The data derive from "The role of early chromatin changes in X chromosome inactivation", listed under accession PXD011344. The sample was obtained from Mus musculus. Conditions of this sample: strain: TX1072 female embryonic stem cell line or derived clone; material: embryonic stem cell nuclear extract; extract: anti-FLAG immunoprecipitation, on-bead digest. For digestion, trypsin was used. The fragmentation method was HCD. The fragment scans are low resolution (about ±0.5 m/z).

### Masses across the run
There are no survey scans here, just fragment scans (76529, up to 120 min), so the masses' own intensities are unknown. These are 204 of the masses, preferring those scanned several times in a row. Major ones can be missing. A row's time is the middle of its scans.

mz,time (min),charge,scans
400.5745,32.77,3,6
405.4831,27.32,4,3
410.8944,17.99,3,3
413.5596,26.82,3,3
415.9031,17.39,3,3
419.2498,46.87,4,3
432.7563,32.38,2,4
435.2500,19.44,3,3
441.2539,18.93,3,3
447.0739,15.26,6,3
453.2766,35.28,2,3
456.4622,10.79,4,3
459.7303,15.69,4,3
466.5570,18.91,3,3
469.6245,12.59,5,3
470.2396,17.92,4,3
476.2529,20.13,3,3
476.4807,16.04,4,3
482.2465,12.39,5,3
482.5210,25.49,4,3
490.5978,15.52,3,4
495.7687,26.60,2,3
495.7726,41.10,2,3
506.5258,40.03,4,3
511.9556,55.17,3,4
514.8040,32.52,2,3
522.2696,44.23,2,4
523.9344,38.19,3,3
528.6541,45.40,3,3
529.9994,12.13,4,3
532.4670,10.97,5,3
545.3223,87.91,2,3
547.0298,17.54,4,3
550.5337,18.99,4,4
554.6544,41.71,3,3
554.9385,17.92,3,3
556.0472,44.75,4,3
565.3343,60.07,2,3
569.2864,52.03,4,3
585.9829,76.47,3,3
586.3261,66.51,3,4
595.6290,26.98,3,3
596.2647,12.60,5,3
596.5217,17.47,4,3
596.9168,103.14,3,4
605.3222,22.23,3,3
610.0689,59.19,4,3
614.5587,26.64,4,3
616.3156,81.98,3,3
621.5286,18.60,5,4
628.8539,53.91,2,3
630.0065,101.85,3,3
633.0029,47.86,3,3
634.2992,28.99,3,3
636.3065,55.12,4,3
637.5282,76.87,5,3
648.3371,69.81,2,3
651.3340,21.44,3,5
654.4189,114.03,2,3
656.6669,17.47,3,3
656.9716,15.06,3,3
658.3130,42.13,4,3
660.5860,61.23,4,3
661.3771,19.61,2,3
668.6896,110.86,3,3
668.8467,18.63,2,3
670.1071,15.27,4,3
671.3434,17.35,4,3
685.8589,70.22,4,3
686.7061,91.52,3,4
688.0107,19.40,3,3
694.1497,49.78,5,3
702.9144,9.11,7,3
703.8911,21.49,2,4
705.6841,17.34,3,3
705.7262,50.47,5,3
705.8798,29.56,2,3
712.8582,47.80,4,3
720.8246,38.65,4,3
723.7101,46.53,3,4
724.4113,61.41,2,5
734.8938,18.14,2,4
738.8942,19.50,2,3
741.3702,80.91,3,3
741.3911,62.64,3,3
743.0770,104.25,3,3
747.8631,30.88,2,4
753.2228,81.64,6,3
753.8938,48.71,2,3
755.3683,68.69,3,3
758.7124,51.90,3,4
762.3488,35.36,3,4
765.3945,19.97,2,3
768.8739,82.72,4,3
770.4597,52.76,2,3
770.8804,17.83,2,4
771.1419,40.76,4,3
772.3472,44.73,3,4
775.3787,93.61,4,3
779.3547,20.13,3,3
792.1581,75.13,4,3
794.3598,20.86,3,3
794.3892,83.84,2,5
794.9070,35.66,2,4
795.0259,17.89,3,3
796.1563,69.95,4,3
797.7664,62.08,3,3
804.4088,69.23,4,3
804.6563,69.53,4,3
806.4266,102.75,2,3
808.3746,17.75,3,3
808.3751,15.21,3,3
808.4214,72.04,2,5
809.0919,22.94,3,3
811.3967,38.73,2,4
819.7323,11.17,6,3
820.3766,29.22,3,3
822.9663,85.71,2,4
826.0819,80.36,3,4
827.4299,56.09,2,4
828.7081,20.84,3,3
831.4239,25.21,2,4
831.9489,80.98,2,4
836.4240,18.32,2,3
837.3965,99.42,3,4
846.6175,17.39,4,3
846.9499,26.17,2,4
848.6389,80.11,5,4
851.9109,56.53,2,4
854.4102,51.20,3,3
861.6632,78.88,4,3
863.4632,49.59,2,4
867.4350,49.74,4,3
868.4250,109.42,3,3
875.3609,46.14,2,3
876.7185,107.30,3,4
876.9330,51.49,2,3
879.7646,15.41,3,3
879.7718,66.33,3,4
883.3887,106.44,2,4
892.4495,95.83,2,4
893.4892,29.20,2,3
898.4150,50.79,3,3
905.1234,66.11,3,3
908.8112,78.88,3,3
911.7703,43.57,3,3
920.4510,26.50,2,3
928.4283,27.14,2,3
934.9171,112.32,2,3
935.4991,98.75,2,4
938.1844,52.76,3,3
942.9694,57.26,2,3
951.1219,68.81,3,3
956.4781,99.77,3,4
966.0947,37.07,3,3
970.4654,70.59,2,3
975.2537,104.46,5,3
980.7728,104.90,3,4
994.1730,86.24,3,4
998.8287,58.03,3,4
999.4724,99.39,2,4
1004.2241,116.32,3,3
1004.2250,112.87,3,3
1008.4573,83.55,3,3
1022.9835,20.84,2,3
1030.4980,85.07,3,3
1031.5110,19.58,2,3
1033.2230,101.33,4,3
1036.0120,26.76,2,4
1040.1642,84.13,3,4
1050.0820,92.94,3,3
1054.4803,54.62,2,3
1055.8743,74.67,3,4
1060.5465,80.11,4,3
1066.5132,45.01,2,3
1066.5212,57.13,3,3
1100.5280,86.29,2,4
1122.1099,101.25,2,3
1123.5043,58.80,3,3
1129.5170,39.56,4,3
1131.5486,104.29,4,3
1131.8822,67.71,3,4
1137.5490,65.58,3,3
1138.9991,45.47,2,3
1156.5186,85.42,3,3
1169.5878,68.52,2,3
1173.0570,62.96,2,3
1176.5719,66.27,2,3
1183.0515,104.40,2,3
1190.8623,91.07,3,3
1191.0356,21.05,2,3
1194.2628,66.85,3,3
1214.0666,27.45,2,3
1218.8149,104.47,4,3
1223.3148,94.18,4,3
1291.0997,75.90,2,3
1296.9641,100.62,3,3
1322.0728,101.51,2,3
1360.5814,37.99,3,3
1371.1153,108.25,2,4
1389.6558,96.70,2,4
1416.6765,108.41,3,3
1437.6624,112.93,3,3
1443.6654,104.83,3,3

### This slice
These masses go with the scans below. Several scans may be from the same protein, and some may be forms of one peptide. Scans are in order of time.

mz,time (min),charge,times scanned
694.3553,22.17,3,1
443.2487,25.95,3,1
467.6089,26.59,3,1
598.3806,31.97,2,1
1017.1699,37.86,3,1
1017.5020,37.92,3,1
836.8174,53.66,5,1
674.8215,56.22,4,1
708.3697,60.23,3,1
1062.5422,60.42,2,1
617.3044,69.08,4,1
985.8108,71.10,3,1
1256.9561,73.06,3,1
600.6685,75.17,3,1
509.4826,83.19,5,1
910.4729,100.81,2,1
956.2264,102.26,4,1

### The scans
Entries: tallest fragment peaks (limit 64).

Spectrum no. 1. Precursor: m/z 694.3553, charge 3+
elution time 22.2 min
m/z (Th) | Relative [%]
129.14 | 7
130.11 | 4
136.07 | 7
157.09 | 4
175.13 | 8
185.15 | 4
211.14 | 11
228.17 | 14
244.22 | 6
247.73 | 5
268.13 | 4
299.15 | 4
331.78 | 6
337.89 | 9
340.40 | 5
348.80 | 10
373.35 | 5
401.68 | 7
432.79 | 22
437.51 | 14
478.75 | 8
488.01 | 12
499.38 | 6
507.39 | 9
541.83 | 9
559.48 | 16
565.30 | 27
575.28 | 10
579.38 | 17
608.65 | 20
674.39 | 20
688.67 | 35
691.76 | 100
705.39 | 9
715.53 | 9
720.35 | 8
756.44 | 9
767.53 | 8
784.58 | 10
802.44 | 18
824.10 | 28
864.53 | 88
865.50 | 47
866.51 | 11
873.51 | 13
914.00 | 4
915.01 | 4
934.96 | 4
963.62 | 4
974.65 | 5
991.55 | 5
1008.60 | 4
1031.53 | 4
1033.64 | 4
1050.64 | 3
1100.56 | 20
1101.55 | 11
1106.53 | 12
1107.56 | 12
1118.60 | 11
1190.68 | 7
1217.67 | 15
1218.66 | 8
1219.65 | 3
Ion assignments:
y(1) +R 175.13
y(5) 579.38
y(7) +ST 767.53
y(8) +P 864.53
y(8)^2 432.79
y(9) +V 963.62
y(10) +S 1050.64
y(11) +G 1107.56
b(3) +RTD 373.35
b(5) +MA 575.28
b(6) +V 674.39
b(6)^2 337.89
b(7) +Q 802.44
b(7)^2 401.68
b(8) +A 873.51
b(8)^2 437.51
b(9) +T 974.65
b(9)^2 488.01
b(10) +G 1031.53
b(11) +S 1118.60
b(12) +V 1217.67
y(10)-NH3 1033.64
y(12)-H2O 1190.68
b(10)-H2O^2 507.39
b(11)-H2O 1100.56
a(1) 129.14
precursor-H2O^3 688.67
y(8) isotope 865.50
b(11)-H2O isotope 1101.55
b(12) isotope 1218.66
Best hit: RTDMAVQATGSVPSTPVAHR (confident)
From: Nuclear distribution protein nudE homolog 1 (Nde1, Q9CZA6)

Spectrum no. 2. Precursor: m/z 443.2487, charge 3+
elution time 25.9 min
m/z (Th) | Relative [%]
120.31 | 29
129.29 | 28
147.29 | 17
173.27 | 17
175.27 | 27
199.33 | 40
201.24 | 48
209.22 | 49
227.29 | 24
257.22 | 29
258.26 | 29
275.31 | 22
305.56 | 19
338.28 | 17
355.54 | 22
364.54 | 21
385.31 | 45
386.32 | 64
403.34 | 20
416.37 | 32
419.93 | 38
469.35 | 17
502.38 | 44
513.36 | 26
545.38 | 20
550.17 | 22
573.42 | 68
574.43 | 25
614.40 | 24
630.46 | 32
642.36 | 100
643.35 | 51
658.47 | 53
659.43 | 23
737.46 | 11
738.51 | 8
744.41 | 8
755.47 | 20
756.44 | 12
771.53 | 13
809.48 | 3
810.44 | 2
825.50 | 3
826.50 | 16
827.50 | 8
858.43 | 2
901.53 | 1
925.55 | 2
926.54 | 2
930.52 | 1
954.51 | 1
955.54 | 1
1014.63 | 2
Ion assignments:
y(1) +K 147.29
y(2) +Q 275.31
y(3) +Q 403.34
y(4) +V 502.38
y(5) +A 573.42
b(3) +DLR 385.31
b(4) +Q 513.36
b(5) +E 642.36
b(6) +L 755.47
b(7) +A 826.50
b(8) +V 925.55
y(3)-NH3 386.32
b(6)-H2O 737.46
b(7)-NH3 809.48
a(2) 201.24
y(2)-H2O or b(4)^2 257.22
y(5) isotope 574.43
b(5) isotope 643.35
b(6) isotope 756.44
b(7) isotope 827.50
Best hit: DLRQELAVQQK (confident)
From: Nuclear distribution protein nudE homolog 1 (Nde1, Q9CZA6)

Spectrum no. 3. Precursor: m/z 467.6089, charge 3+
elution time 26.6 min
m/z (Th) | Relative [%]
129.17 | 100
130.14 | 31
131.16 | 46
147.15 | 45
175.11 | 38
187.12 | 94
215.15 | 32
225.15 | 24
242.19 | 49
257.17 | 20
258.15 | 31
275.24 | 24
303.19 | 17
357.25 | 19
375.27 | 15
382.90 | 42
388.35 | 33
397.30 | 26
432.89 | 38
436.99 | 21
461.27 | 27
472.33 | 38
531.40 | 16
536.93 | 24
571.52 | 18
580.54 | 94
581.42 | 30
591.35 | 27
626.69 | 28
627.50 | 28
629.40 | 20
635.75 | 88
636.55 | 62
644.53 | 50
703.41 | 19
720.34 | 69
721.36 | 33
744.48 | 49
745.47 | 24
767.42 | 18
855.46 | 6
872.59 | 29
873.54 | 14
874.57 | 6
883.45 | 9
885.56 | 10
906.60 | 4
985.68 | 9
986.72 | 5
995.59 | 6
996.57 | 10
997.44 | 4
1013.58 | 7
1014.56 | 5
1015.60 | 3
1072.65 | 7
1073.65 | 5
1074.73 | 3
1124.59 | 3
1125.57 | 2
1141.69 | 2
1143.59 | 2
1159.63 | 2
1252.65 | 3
Ion assignments:
y(1) +K 147.15
y(2) +Q 275.24
y(3) +L 388.35
y(5) +LQ 629.40
y(6) +D 744.48
y(7) +K 872.59
y(7)^2 436.99
y(8) +L 985.68
y(9) +S 1072.65
y(9)^2 536.93
y(10) +S 1159.63
y(10)^2 580.54
y(11)^2 +Q 644.53
b(2) +IQ 242.19
b(8) 885.56
b(9) +Q 1013.58
y(1)-H2O 129.17
y(2)-H2O 257.17
y(7)-NH3 855.46
y(10)-H2O 1141.69
y(10)-H2O^2 571.52
b(2)-NH3 225.15
b(9)-H2O 995.59
b(9)-NH3 996.57
y(6) isotope 745.47
y(7) isotope 873.54
y(8) isotope 986.72
b(9)-NH3 isotope 997.44
b(9) isotope 1014.56
y(9) isotope 1073.65
Best hit: IQSSLKDLQLQK (confident)
From: Desmoplakin (Dsp, E9Q557)

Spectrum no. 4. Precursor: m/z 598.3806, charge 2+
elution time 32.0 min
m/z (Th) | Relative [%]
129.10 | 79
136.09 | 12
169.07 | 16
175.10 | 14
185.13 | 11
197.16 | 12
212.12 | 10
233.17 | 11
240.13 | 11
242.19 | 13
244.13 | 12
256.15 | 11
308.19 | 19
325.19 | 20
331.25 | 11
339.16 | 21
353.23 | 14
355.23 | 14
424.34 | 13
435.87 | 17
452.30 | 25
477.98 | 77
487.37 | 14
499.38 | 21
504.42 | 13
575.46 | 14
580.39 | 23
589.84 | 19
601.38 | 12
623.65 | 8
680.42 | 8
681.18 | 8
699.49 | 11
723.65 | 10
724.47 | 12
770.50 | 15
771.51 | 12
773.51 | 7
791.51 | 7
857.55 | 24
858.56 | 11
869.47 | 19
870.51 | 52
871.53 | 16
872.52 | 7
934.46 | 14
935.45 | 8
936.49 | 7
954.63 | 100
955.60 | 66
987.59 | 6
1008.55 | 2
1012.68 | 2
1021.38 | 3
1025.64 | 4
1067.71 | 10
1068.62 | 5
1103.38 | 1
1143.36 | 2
Ion assignments:
y(1) +R 175.10
y(4) +ALQ 487.37
y(6) +VI 699.49
y(7) +A 770.50
y(8) +S 857.55
y(9) +P 954.63
y(9)^2 477.98
y(10) +L 1067.71
b(2) +KL 242.19
b(3) +P 339.16
b(7)^2 355.23
y(8) isotope 858.56
y(9) isotope 955.60
y(10) isotope 1068.62
Best hit: KLPSAVIALQR (confident)
From: IQ calmodulin-binding motif-containing protein 1 (Iqcb1, Q8BP00)

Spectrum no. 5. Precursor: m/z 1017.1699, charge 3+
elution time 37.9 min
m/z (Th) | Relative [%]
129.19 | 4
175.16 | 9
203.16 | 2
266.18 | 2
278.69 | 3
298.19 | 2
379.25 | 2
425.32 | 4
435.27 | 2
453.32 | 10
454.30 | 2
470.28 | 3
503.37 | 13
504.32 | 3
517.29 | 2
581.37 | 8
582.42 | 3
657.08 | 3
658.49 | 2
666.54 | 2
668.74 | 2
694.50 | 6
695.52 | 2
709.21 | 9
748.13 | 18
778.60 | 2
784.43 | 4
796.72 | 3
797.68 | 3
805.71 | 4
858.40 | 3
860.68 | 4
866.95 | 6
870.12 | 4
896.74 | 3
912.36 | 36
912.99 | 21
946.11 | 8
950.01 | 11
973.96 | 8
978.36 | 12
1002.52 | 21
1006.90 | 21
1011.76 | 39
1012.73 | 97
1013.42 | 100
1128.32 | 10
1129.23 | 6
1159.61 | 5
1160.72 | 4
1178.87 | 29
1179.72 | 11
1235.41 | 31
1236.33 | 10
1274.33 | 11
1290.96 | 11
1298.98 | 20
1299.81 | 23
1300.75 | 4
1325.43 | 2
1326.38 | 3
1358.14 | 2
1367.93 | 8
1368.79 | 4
Ion assignments:
y(1) +R 175.16
y(4) +NLT 503.37
y(13)^2 748.13
y(15)^2 +ED 870.12
y(19)^2 1128.32
y(20)^2 +T 1178.87
y(21)^2 +L 1235.41
y(22)^2 +Q 1298.98
y(23)^2 +H 1367.93
y(23)^3 912.36
y(24)^3 +I 950.01
b(2) +TT 203.16
b(4) +IH 453.32
b(5) +Q 581.37
b(6) +L 694.50
b(22)^2 1274.33
b(3)-H2O 298.19
b(4)-H2O 435.27
a(4) 425.32
b(4) isotope 454.30
y(4) isotope 504.32
b(5) isotope 582.42
b(6) isotope 695.52
Best hit: TTIHQLTMQKEEDTSGYRAQIDNLTR (probable)
From: Desmoplakin (Dsp, E9Q557)

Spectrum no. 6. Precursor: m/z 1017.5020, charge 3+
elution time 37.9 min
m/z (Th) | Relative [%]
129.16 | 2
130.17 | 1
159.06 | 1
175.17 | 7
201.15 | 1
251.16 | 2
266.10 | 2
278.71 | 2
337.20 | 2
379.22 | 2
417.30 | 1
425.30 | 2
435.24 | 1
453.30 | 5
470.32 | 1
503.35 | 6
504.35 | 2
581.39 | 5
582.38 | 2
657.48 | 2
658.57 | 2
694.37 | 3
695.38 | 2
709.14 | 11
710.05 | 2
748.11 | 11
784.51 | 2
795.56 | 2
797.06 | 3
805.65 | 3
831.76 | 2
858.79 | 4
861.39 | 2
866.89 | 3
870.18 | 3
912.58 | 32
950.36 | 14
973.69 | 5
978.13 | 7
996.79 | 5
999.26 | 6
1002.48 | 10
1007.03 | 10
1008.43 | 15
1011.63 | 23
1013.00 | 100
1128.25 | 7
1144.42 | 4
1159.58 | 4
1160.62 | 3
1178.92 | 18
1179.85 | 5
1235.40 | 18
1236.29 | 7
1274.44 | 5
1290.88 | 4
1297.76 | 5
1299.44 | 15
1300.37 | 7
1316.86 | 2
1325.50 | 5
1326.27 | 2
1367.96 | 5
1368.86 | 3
Against scan 5, this peptide measures about 1.00 Da heavier. Recurring here: scan 5's b(6), y(4), y(13)^2, y(20)^2, y(21)^2, y(22)^2, y(23)^3 and y(24)^3.
Ion assignments:
y(4) 503.35
y(13)^2 748.11
y(17)^2 999.26
y(18)^3 +Q 709.14
y(20)^2 +TM 1178.92
y(21)^2 +L 1235.40
y(22)^2 +Q 1299.44
y(22)^3 866.89
y(23)^3 +H 912.58
y(24)^3 +I 950.36
b(4) 453.30
b(5) +Q 581.39
b(6) +L 694.37
y(14)-H2O^2 797.06
b(17)-H2O^2 973.69
a(4) 425.30
precursor-H2O^3 1011.63
y(4) isotope 504.35
b(5) isotope 582.38
b(6) isotope 695.38
Best hit: TTIHQLTMQKEEDTSGYRAQ(+0.98)IDNLTR (possible); or TTIHQLTMQ(+0.98)KEEDTSGYRAQIDNLTR (unlikely); or TTIHQLTMQKEEDTSGYRAQIDN(+0.98)LTR (unlikely)
The fragments leave the site open.
From: Desmoplakin (Dsp, E9Q557), if the peptide is right

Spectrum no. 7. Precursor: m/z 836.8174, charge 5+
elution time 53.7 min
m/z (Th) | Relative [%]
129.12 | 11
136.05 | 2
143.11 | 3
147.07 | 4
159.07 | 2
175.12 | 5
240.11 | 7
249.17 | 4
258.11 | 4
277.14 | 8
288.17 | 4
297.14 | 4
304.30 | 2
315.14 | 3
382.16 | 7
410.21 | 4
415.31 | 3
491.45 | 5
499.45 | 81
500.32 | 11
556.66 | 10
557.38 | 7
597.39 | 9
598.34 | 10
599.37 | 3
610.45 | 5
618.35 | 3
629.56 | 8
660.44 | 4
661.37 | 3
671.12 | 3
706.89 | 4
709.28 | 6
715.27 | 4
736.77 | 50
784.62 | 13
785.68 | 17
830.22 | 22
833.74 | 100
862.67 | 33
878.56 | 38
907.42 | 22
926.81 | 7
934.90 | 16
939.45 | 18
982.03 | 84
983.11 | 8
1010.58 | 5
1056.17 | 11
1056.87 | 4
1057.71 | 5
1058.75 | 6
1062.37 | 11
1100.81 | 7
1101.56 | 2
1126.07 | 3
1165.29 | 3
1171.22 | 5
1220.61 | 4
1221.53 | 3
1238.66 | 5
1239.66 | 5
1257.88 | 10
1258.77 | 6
Ion assignments: nothing assigned
Best hit: unassigned

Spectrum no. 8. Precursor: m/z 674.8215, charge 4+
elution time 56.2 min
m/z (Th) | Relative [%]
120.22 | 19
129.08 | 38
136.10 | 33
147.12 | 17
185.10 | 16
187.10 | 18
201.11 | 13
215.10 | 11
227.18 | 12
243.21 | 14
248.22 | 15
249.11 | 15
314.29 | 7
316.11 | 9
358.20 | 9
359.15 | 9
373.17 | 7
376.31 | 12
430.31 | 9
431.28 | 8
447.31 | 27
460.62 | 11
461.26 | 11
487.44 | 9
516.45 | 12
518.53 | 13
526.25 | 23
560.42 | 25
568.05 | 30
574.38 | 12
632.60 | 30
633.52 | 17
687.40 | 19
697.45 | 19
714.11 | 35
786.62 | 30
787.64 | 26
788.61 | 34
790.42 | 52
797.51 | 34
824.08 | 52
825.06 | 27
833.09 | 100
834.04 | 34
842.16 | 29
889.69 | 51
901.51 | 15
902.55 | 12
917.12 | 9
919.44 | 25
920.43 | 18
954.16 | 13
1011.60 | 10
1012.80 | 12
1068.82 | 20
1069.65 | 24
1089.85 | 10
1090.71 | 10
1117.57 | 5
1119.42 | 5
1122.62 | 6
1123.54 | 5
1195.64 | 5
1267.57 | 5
Ion assignments:
y(1) +K 147.12
y(2) +T 248.22
y(3) +Q 376.31
y(4) +A 447.31
y(5) +L 560.42
y(7) +DD 790.42
y(8) +E 919.44
y(18)^2 1012.80
b(11)^2 697.45
b(13)^2 +IS 797.51
b(14)^2 +A 833.09
b(15)^2 +L 889.69
b(16)^2 +E 954.16
b(17)^2 +D 1011.60
y(1)-H2O 129.08
y(3)-H2O 358.20
y(4)-NH3 430.31
y(8)-H2O 901.51
b(13)-H2O^2 788.61
b(14)-H2O^2 824.08
imm F 120.22
imm Y 136.10
y(8) isotope 920.43
Best hit: FEMQHSEGYRQISALEDDLAQTK (confident)
From: Nuclear distribution protein nudE homolog 1 (Nde1, Q9CZA6)

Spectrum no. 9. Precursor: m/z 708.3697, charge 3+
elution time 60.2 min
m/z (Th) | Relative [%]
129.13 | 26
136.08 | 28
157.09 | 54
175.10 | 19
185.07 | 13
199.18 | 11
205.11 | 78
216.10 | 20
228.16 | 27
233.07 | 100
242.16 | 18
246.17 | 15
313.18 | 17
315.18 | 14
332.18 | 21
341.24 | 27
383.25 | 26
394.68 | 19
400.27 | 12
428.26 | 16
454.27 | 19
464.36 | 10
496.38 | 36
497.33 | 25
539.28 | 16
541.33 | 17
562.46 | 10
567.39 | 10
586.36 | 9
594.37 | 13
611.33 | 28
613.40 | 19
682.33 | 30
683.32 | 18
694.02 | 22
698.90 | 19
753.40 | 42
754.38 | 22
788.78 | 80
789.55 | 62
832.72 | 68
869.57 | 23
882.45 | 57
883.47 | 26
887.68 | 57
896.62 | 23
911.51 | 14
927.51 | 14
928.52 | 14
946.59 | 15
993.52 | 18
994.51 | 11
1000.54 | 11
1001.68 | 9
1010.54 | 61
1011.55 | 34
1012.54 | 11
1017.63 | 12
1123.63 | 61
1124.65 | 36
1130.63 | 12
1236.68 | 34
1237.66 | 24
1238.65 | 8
Ion assignments:
y(1) +R 175.10
y(2) +A 246.17
y(3) +H 383.25
y(4) +I 496.38
y(5) +D 611.33
y(6) +A 682.33
y(7) +A 753.40
y(8) +E 882.45
y(9) +Q 1010.54
y(10) +L 1123.63
y(10)^2 562.46
y(11) +I 1236.68
y(15)^2 788.78
y(16)^2 +S 832.72
y(17)^2 +Q 896.62
b(2) +TM 233.07
b(3) +V 332.18
b(10) 1000.54
y(1)-H2O 157.09
y(2)-H2O 228.16
y(9)-NH3 993.52
a(2) 205.11
y(7) isotope 754.38
y(8) isotope 883.47
y(9)-NH3 isotope 994.51
y(10) isotope 1124.65
y(11) isotope 1237.66
Best hit: TMVQSPSGVILQEAADIHAR (confident)
From: Desmoplakin (Dsp, E9Q557)

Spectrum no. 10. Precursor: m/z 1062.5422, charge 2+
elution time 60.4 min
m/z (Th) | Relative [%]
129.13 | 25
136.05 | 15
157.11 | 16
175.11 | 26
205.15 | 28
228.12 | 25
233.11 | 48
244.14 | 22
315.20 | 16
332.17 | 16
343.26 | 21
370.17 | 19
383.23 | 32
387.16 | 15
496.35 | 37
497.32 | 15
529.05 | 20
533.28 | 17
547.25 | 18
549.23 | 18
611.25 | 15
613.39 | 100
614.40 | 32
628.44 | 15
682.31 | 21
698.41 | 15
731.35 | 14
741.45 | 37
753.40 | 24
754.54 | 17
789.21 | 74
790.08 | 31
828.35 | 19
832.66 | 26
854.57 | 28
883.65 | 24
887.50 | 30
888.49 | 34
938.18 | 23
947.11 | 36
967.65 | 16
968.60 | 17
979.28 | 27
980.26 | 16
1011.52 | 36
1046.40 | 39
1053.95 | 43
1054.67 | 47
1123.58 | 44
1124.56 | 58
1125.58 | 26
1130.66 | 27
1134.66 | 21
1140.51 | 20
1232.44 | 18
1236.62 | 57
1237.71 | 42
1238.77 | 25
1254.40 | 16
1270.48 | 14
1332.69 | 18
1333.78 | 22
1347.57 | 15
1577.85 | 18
Relative to scan 9, the neutral mass is about 0.98 Da heavier. Shared peaks include that scan's b(2), b(3), y(1), y(3), y(4), y(5), y(6) and y(7).
Ion assignments:
y(1) +R 175.11
y(3) +HA 383.23
y(4) +I 496.35
y(5) +D 611.25
y(6) +A 682.31
y(7) +A 753.40
y(9) +Q(+0.98)E 1011.52
y(10) +L 1124.56
y(11) +I 1237.71
y(15) 1577.85
b(2) +TM 233.11
b(3) +V 332.17
b(5) +QS 547.25
b(7) +PS 731.35
b(9) +GV 887.50
y(1)-H2O 157.11
y(2)-H2O 228.12
b(3)-NH3 315.20
a(2) 205.15
precursor-H2O^2 1053.95
y(4) isotope 497.32
y(10) isotope 1125.58
y(11) isotope 1238.77
Best hit: TMVQSPSGVILQ(+0.98)EAADIHAR (probable)
From: Desmoplakin (Dsp, E9Q557)

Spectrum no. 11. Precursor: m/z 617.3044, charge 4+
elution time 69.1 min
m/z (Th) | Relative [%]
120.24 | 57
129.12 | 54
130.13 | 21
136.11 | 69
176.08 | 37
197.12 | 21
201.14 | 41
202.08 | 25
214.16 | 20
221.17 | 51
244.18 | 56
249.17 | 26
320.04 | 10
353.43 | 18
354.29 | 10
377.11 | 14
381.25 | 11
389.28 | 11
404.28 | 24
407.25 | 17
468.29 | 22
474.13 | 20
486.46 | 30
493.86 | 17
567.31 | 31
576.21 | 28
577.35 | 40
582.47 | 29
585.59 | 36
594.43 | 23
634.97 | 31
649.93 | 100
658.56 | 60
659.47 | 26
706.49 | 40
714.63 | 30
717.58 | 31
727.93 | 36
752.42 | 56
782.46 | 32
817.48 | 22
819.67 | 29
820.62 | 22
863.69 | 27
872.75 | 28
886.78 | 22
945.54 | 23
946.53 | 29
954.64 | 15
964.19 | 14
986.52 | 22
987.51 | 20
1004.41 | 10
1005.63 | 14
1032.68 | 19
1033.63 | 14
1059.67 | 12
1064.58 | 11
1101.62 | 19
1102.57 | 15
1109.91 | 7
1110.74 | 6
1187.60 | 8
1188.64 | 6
Ion assignments:
y(2) +PK 244.18
y(3) +H 381.25
y(4) +S 468.29
y(5) +V 567.31
y(7) +GQ 752.42
y(9) +SF 986.52
y(9)^2 493.86
y(10) +D 1101.62
y(20)^2 1109.91
b(2) +FT 249.17
y(1)-H2O 129.12
a(2) 221.17
y(16)^2 or b(16)^2 886.78
imm F 120.24
y(10) isotope 1102.57
Best hit: FTCDVETLKQSIDSFGQVSHPK (probable)
From: Spermatogenesis-associated serine-rich protein 2 (Spats2, Q8K1N4)

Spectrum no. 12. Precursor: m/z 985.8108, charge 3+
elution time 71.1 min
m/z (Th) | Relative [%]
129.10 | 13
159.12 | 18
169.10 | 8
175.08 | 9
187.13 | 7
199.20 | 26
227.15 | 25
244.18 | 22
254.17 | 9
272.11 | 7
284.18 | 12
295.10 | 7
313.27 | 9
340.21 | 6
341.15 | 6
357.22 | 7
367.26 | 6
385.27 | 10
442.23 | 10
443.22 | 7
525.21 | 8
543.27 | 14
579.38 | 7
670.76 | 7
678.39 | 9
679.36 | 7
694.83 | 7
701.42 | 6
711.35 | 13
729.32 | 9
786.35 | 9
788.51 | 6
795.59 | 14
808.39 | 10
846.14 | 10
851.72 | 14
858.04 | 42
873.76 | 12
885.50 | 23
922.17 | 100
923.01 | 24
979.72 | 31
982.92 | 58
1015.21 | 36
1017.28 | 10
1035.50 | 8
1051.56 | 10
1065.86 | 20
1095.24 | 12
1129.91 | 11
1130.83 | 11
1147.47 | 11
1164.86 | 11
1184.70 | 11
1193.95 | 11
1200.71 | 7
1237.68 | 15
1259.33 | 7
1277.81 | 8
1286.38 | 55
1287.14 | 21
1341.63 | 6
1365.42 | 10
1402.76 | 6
Ion assignments:
y(2) +PK 244.18
y(13)^2 795.59
y(15)^2 +GV 873.76
y(16)^2 +P 922.17
y(17)^2 +W 1015.21
y(18)^2 +T 1065.86
y(19)^2 +E 1129.91
y(20)^2 +Q 1193.95
y(21)^2 +S 1237.68
y(22)^2 +P 1286.38
y(22)^3 858.04
y(24)^2 +GT 1365.42
b(2) +LL 227.15
b(3) +G 284.18
b(4) +T 385.27
b(17)^2 885.50
y(1)-H2O 129.10
y(13)-H2O^2 786.35
b(4)-H2O 367.26
b(8)-H2O 808.39
a(2) 199.20
a(4) 357.22
precursor-H2O^3 979.72
imm W 159.12
Best hit: LLGTPSQETWPGVSSNDEFKNYNFPK (probable)
From: Cyclin-dependent kinase 17 (Cdk17, Q8K0D0)

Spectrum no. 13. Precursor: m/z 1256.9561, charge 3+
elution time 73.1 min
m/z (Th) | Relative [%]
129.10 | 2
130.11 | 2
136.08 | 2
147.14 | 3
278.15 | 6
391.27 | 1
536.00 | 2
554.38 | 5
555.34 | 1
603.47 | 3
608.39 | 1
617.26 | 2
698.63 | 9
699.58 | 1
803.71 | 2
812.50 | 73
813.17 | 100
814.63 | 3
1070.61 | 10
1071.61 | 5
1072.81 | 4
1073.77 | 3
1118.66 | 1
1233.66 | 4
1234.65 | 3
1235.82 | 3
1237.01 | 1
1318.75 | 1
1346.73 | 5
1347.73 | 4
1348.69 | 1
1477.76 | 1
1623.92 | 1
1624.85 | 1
Ion assignments:
y(1) +Q 147.14
y(7) 813.17
y(9) +RT 1070.61
y(1)-H2O 129.10
y(6)-H2O 698.63
y(6)-H2O isotope 699.58
y(9) isotope 1071.61
Best hit: DLGLAWILWFHVSSDQHHLGGLLCRTPHCTEVQ (possible); or GFVAFQAAINAGIIEM(+15.99)ITNHSVMEELMSVIGSNMK (unlikely)
The evidence is split between these peptides.
From: Dol-P-Glc:Glc(2)Man(9)GlcNAc(2)-PP-Dol alpha-1,2-glucosyltransferase (Alg10, A0A2R8VJX4), if the peptide is right

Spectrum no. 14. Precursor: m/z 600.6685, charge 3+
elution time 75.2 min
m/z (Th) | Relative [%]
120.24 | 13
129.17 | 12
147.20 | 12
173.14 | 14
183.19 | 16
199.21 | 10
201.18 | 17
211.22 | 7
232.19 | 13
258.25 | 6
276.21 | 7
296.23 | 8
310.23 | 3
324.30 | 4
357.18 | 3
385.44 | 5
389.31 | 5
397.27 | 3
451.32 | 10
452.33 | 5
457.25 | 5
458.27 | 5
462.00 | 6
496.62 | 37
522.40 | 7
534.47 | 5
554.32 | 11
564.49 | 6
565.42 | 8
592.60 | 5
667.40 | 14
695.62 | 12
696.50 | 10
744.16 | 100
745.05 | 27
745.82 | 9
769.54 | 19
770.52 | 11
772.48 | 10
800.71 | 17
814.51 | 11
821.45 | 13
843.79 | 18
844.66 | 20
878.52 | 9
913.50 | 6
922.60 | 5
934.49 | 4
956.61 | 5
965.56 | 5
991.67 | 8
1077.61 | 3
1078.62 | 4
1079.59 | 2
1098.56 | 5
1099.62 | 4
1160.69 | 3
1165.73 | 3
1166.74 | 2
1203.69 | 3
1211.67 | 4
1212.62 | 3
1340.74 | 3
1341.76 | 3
Ion assignments:
y(1) +K 147.20
y(2) +E 276.21
y(3) +L 389.31
y(7) 821.45
y(8) +I 934.49
y(10) +IR 1203.69
y(12)^2 +AD 695.62
y(13)^2 +P 744.16
y(13)^3 496.62
y(14)^2 +L 800.71
y(15)^2 +S 843.79
b(2) +LS 201.18
y(1)-H2O 129.17
y(2)-H2O 258.25
b(2)-H2O 183.19
b(3)-H2O 296.23
a(2) 173.14
Best hit: LSLPADIRIPDGYLEK (confident)
From: Cyclin-dependent kinase 17 (Cdk17, Q8K0D0)

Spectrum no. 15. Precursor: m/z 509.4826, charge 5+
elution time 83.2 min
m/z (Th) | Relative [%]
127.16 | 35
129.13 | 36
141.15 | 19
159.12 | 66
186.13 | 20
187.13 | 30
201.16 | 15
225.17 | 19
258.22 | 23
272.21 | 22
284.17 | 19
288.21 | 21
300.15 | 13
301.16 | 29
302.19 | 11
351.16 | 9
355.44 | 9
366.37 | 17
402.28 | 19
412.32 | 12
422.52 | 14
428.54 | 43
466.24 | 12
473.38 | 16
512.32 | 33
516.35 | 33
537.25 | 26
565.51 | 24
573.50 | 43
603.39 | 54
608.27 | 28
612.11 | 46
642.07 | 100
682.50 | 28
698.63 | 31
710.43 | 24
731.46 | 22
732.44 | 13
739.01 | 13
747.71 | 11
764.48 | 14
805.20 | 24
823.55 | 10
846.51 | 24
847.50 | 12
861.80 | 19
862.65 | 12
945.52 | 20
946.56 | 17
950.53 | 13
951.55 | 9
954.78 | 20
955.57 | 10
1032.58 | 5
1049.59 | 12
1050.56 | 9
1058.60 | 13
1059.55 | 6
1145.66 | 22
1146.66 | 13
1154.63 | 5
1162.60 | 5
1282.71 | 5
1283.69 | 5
Ion assignments:
y(3) +INR 402.28
y(4) +N 516.35
y(5) +S 603.39
y(6) +K 731.46
y(6)^2 366.37
y(7) +D 846.51
y(8) +V 945.52
y(8)^2 473.38
y(9) +L 1058.60
y(10) +S 1145.66
y(10)^2 573.50
y(11) +H 1282.71
y(11)^2 642.07
y(11)^3 428.54
y(12)^2 +L 698.63
y(12)^3 466.24
y(14)^2 +NV 805.20
y(14)^3 537.25
y(15)^2 +L 861.80
y(17)^2 +SV 954.78
y(18)^3 +H 682.50
b(9) 1049.59
y(2)-NH3 272.21
y(13)-H2O^2 739.01
b(9)-NH3 1032.58
a(2) 258.22
imm W 159.12
y(6) isotope 732.44
y(7) isotope 847.50
b(9) isotope 1050.56
y(9) isotope 1059.55
y(10) isotope 1146.66
y(11) isotope 1283.69
Best hit: VWNVHSVLNVLHSLVDKSNINR (confident)
From: Eukaryotic translation initiation factor 3 subunit L (Eif3l, Q8QZY1)

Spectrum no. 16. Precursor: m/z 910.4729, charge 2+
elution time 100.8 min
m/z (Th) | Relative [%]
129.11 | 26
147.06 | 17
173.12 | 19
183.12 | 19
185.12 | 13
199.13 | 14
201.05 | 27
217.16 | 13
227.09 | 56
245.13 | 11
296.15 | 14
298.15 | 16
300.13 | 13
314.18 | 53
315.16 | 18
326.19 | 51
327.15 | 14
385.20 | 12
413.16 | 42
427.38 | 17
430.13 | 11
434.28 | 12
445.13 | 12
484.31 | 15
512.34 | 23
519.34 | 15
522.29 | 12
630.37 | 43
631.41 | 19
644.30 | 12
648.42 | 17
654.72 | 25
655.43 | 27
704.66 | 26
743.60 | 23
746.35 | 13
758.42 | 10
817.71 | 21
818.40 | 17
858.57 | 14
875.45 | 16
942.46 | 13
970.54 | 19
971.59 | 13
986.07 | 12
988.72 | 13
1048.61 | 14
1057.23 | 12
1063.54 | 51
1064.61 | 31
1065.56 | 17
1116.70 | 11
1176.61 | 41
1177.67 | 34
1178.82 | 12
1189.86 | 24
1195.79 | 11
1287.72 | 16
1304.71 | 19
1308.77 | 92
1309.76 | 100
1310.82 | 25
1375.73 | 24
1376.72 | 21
Ion assignments:
y(1) +K 147.06
y(4) +QLM 519.34
y(5) +E 648.42
y(7) +NI 875.45
y(9) +ST 1063.54
y(10) +I 1176.61
y(11) +Q 1304.71
y(12) +A 1375.73
b(2) +EA 201.05
b(3) +L 314.18
b(4) +M 445.13
b(6) +AQ 644.30
y(1)-H2O 129.11
y(5)-H2O 630.37
b(2)-H2O 183.12
b(3)-H2O 296.15
a(2) 173.12
y(5)-H2O isotope 631.41
y(9) isotope 1064.61
y(10) isotope 1177.67
y(12) isotope 1376.72
Best hit: EALMAQISTNIEQLMK (confident)
From: IQ calmodulin-binding motif-containing protein 1 (Iqcb1, Q8BP00)

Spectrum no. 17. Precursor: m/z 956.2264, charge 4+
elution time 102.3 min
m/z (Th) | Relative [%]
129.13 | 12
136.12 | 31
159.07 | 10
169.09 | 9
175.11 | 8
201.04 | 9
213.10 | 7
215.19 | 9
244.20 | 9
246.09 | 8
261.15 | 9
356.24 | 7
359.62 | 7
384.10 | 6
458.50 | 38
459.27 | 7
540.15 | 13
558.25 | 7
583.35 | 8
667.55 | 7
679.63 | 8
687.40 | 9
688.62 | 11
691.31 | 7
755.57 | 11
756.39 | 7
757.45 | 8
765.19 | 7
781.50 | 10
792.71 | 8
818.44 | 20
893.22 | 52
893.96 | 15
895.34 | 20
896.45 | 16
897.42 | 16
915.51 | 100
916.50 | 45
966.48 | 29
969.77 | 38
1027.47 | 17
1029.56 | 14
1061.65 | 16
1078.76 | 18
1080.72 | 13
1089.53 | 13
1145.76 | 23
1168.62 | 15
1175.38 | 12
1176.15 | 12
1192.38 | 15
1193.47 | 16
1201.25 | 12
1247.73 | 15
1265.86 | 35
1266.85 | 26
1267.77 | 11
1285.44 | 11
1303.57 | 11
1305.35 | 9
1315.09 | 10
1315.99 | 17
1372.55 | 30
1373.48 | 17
Ion assignments:
y(1) +R 175.11
y(5) 558.25
y(6) +E 687.40
y(7) +M 818.44
y(8) +P 915.51
y(8)^2 458.50
y(10) +N(+0.98)Y 1193.47
b(4) 384.10
b(14)^2 757.45
b(22)^2 1201.25
b(23)^2 +E 1265.86
b(24)^2 +V 1315.09
b(25)^2 +N(+0.98) 1372.55
b(26)^3 +Y 969.77
b(22)-H2O^2 1192.38
a(2) 129.13
a(4) 356.24
y(9) or b(20)^2 1078.76
imm Y 136.12
y(8) isotope 916.50
Best hit: VGNIEIKDLMVGDEASELRSMLEVN(+0.98)YPMENGIVR (possible); or VGNIEIKDLMVGDEASELRSMLEVNYPMENGIVR as its M+1 isotope (unlikely); or VGNIEIKDLMVGDEASELR(+0.98)SMLEVNYPMENGIVR (unlikely)
From: Actin-related protein 2 (Actr2, P61161)

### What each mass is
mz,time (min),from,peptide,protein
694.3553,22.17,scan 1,RTDMAVQATGSVPSTPVAHR,Nde1
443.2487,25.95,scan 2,DLRQELAVQQK,Nde1
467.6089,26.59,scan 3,IQSSLKDLQLQK,Dsp
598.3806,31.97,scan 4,KLPSAVIALQR,Iqcb1
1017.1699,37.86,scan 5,TTIHQLTMQKEEDTSGYRAQIDNLTR,Dsp
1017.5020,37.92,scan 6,TTIHQLTMQKEEDTSGYRAQ(+0.98)IDNLTR (uncertain),"Dsp, if the peptide is right"
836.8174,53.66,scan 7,no label,-
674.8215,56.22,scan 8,FEMQHSEGYRQISALEDDLAQTK,Nde1
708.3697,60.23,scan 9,TMVQSPSGVILQEAADIHAR,Dsp
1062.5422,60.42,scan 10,TMVQSPSGVILQ(+0.98)EAADIHAR,Dsp
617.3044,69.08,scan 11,FTCDVETLKQSIDSFGQVSHPK,Spats2
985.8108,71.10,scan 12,LLGTPSQETWPGVSSNDEFKNYNFPK,Cdk17
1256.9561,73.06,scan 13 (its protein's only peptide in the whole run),DLGLAWILWFHVSSDQHHLGGLLCRTPHCTEVQ (only a guess),"Alg10, if the peptide is right (rests on one peptide)"
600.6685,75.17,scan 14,LSLPADIRIPDGYLEK,Cdk17
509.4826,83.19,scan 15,VWNVHSVLNVLHSLVDKSNINR,Eif3l
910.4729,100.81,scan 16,EALMAQISTNIEQLMK,Iqcb1
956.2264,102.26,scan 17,VGNIEIKDLMVGDEASELRSMLEVN(+0.98)YPMENGIVR (modification uncertain),Actr2

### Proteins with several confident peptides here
- Scans 1, 2 and 8: 3 peptides of Nuclear distribution protein nudE homolog 1 (Nde1, Q9CZA6). These scans cover residues 82-104, 175-185 and 201-220 of its 344 residues.
- Scans 3, 5, 9 and 10: 3 peptides of Desmoplakin (Dsp, E9Q557). These scans cover residues 995-1014, 1387-1412 and 1571-1582 of its 2883 residues. Scan 6 may belong here too.
- Scans 4 and 16: 2 peptides of IQ calmodulin-binding motif-containing protein 1 (Iqcb1, Q8BP00). These scans cover residues 316-326 and 508-523 of its 598 residues.
- Scans 12 and 14: 2 peptides of Cyclin-dependent kinase 17 (Cdk17, Q8K0D0). These scans cover residues 145-160 and 404-429 of its 523 residues.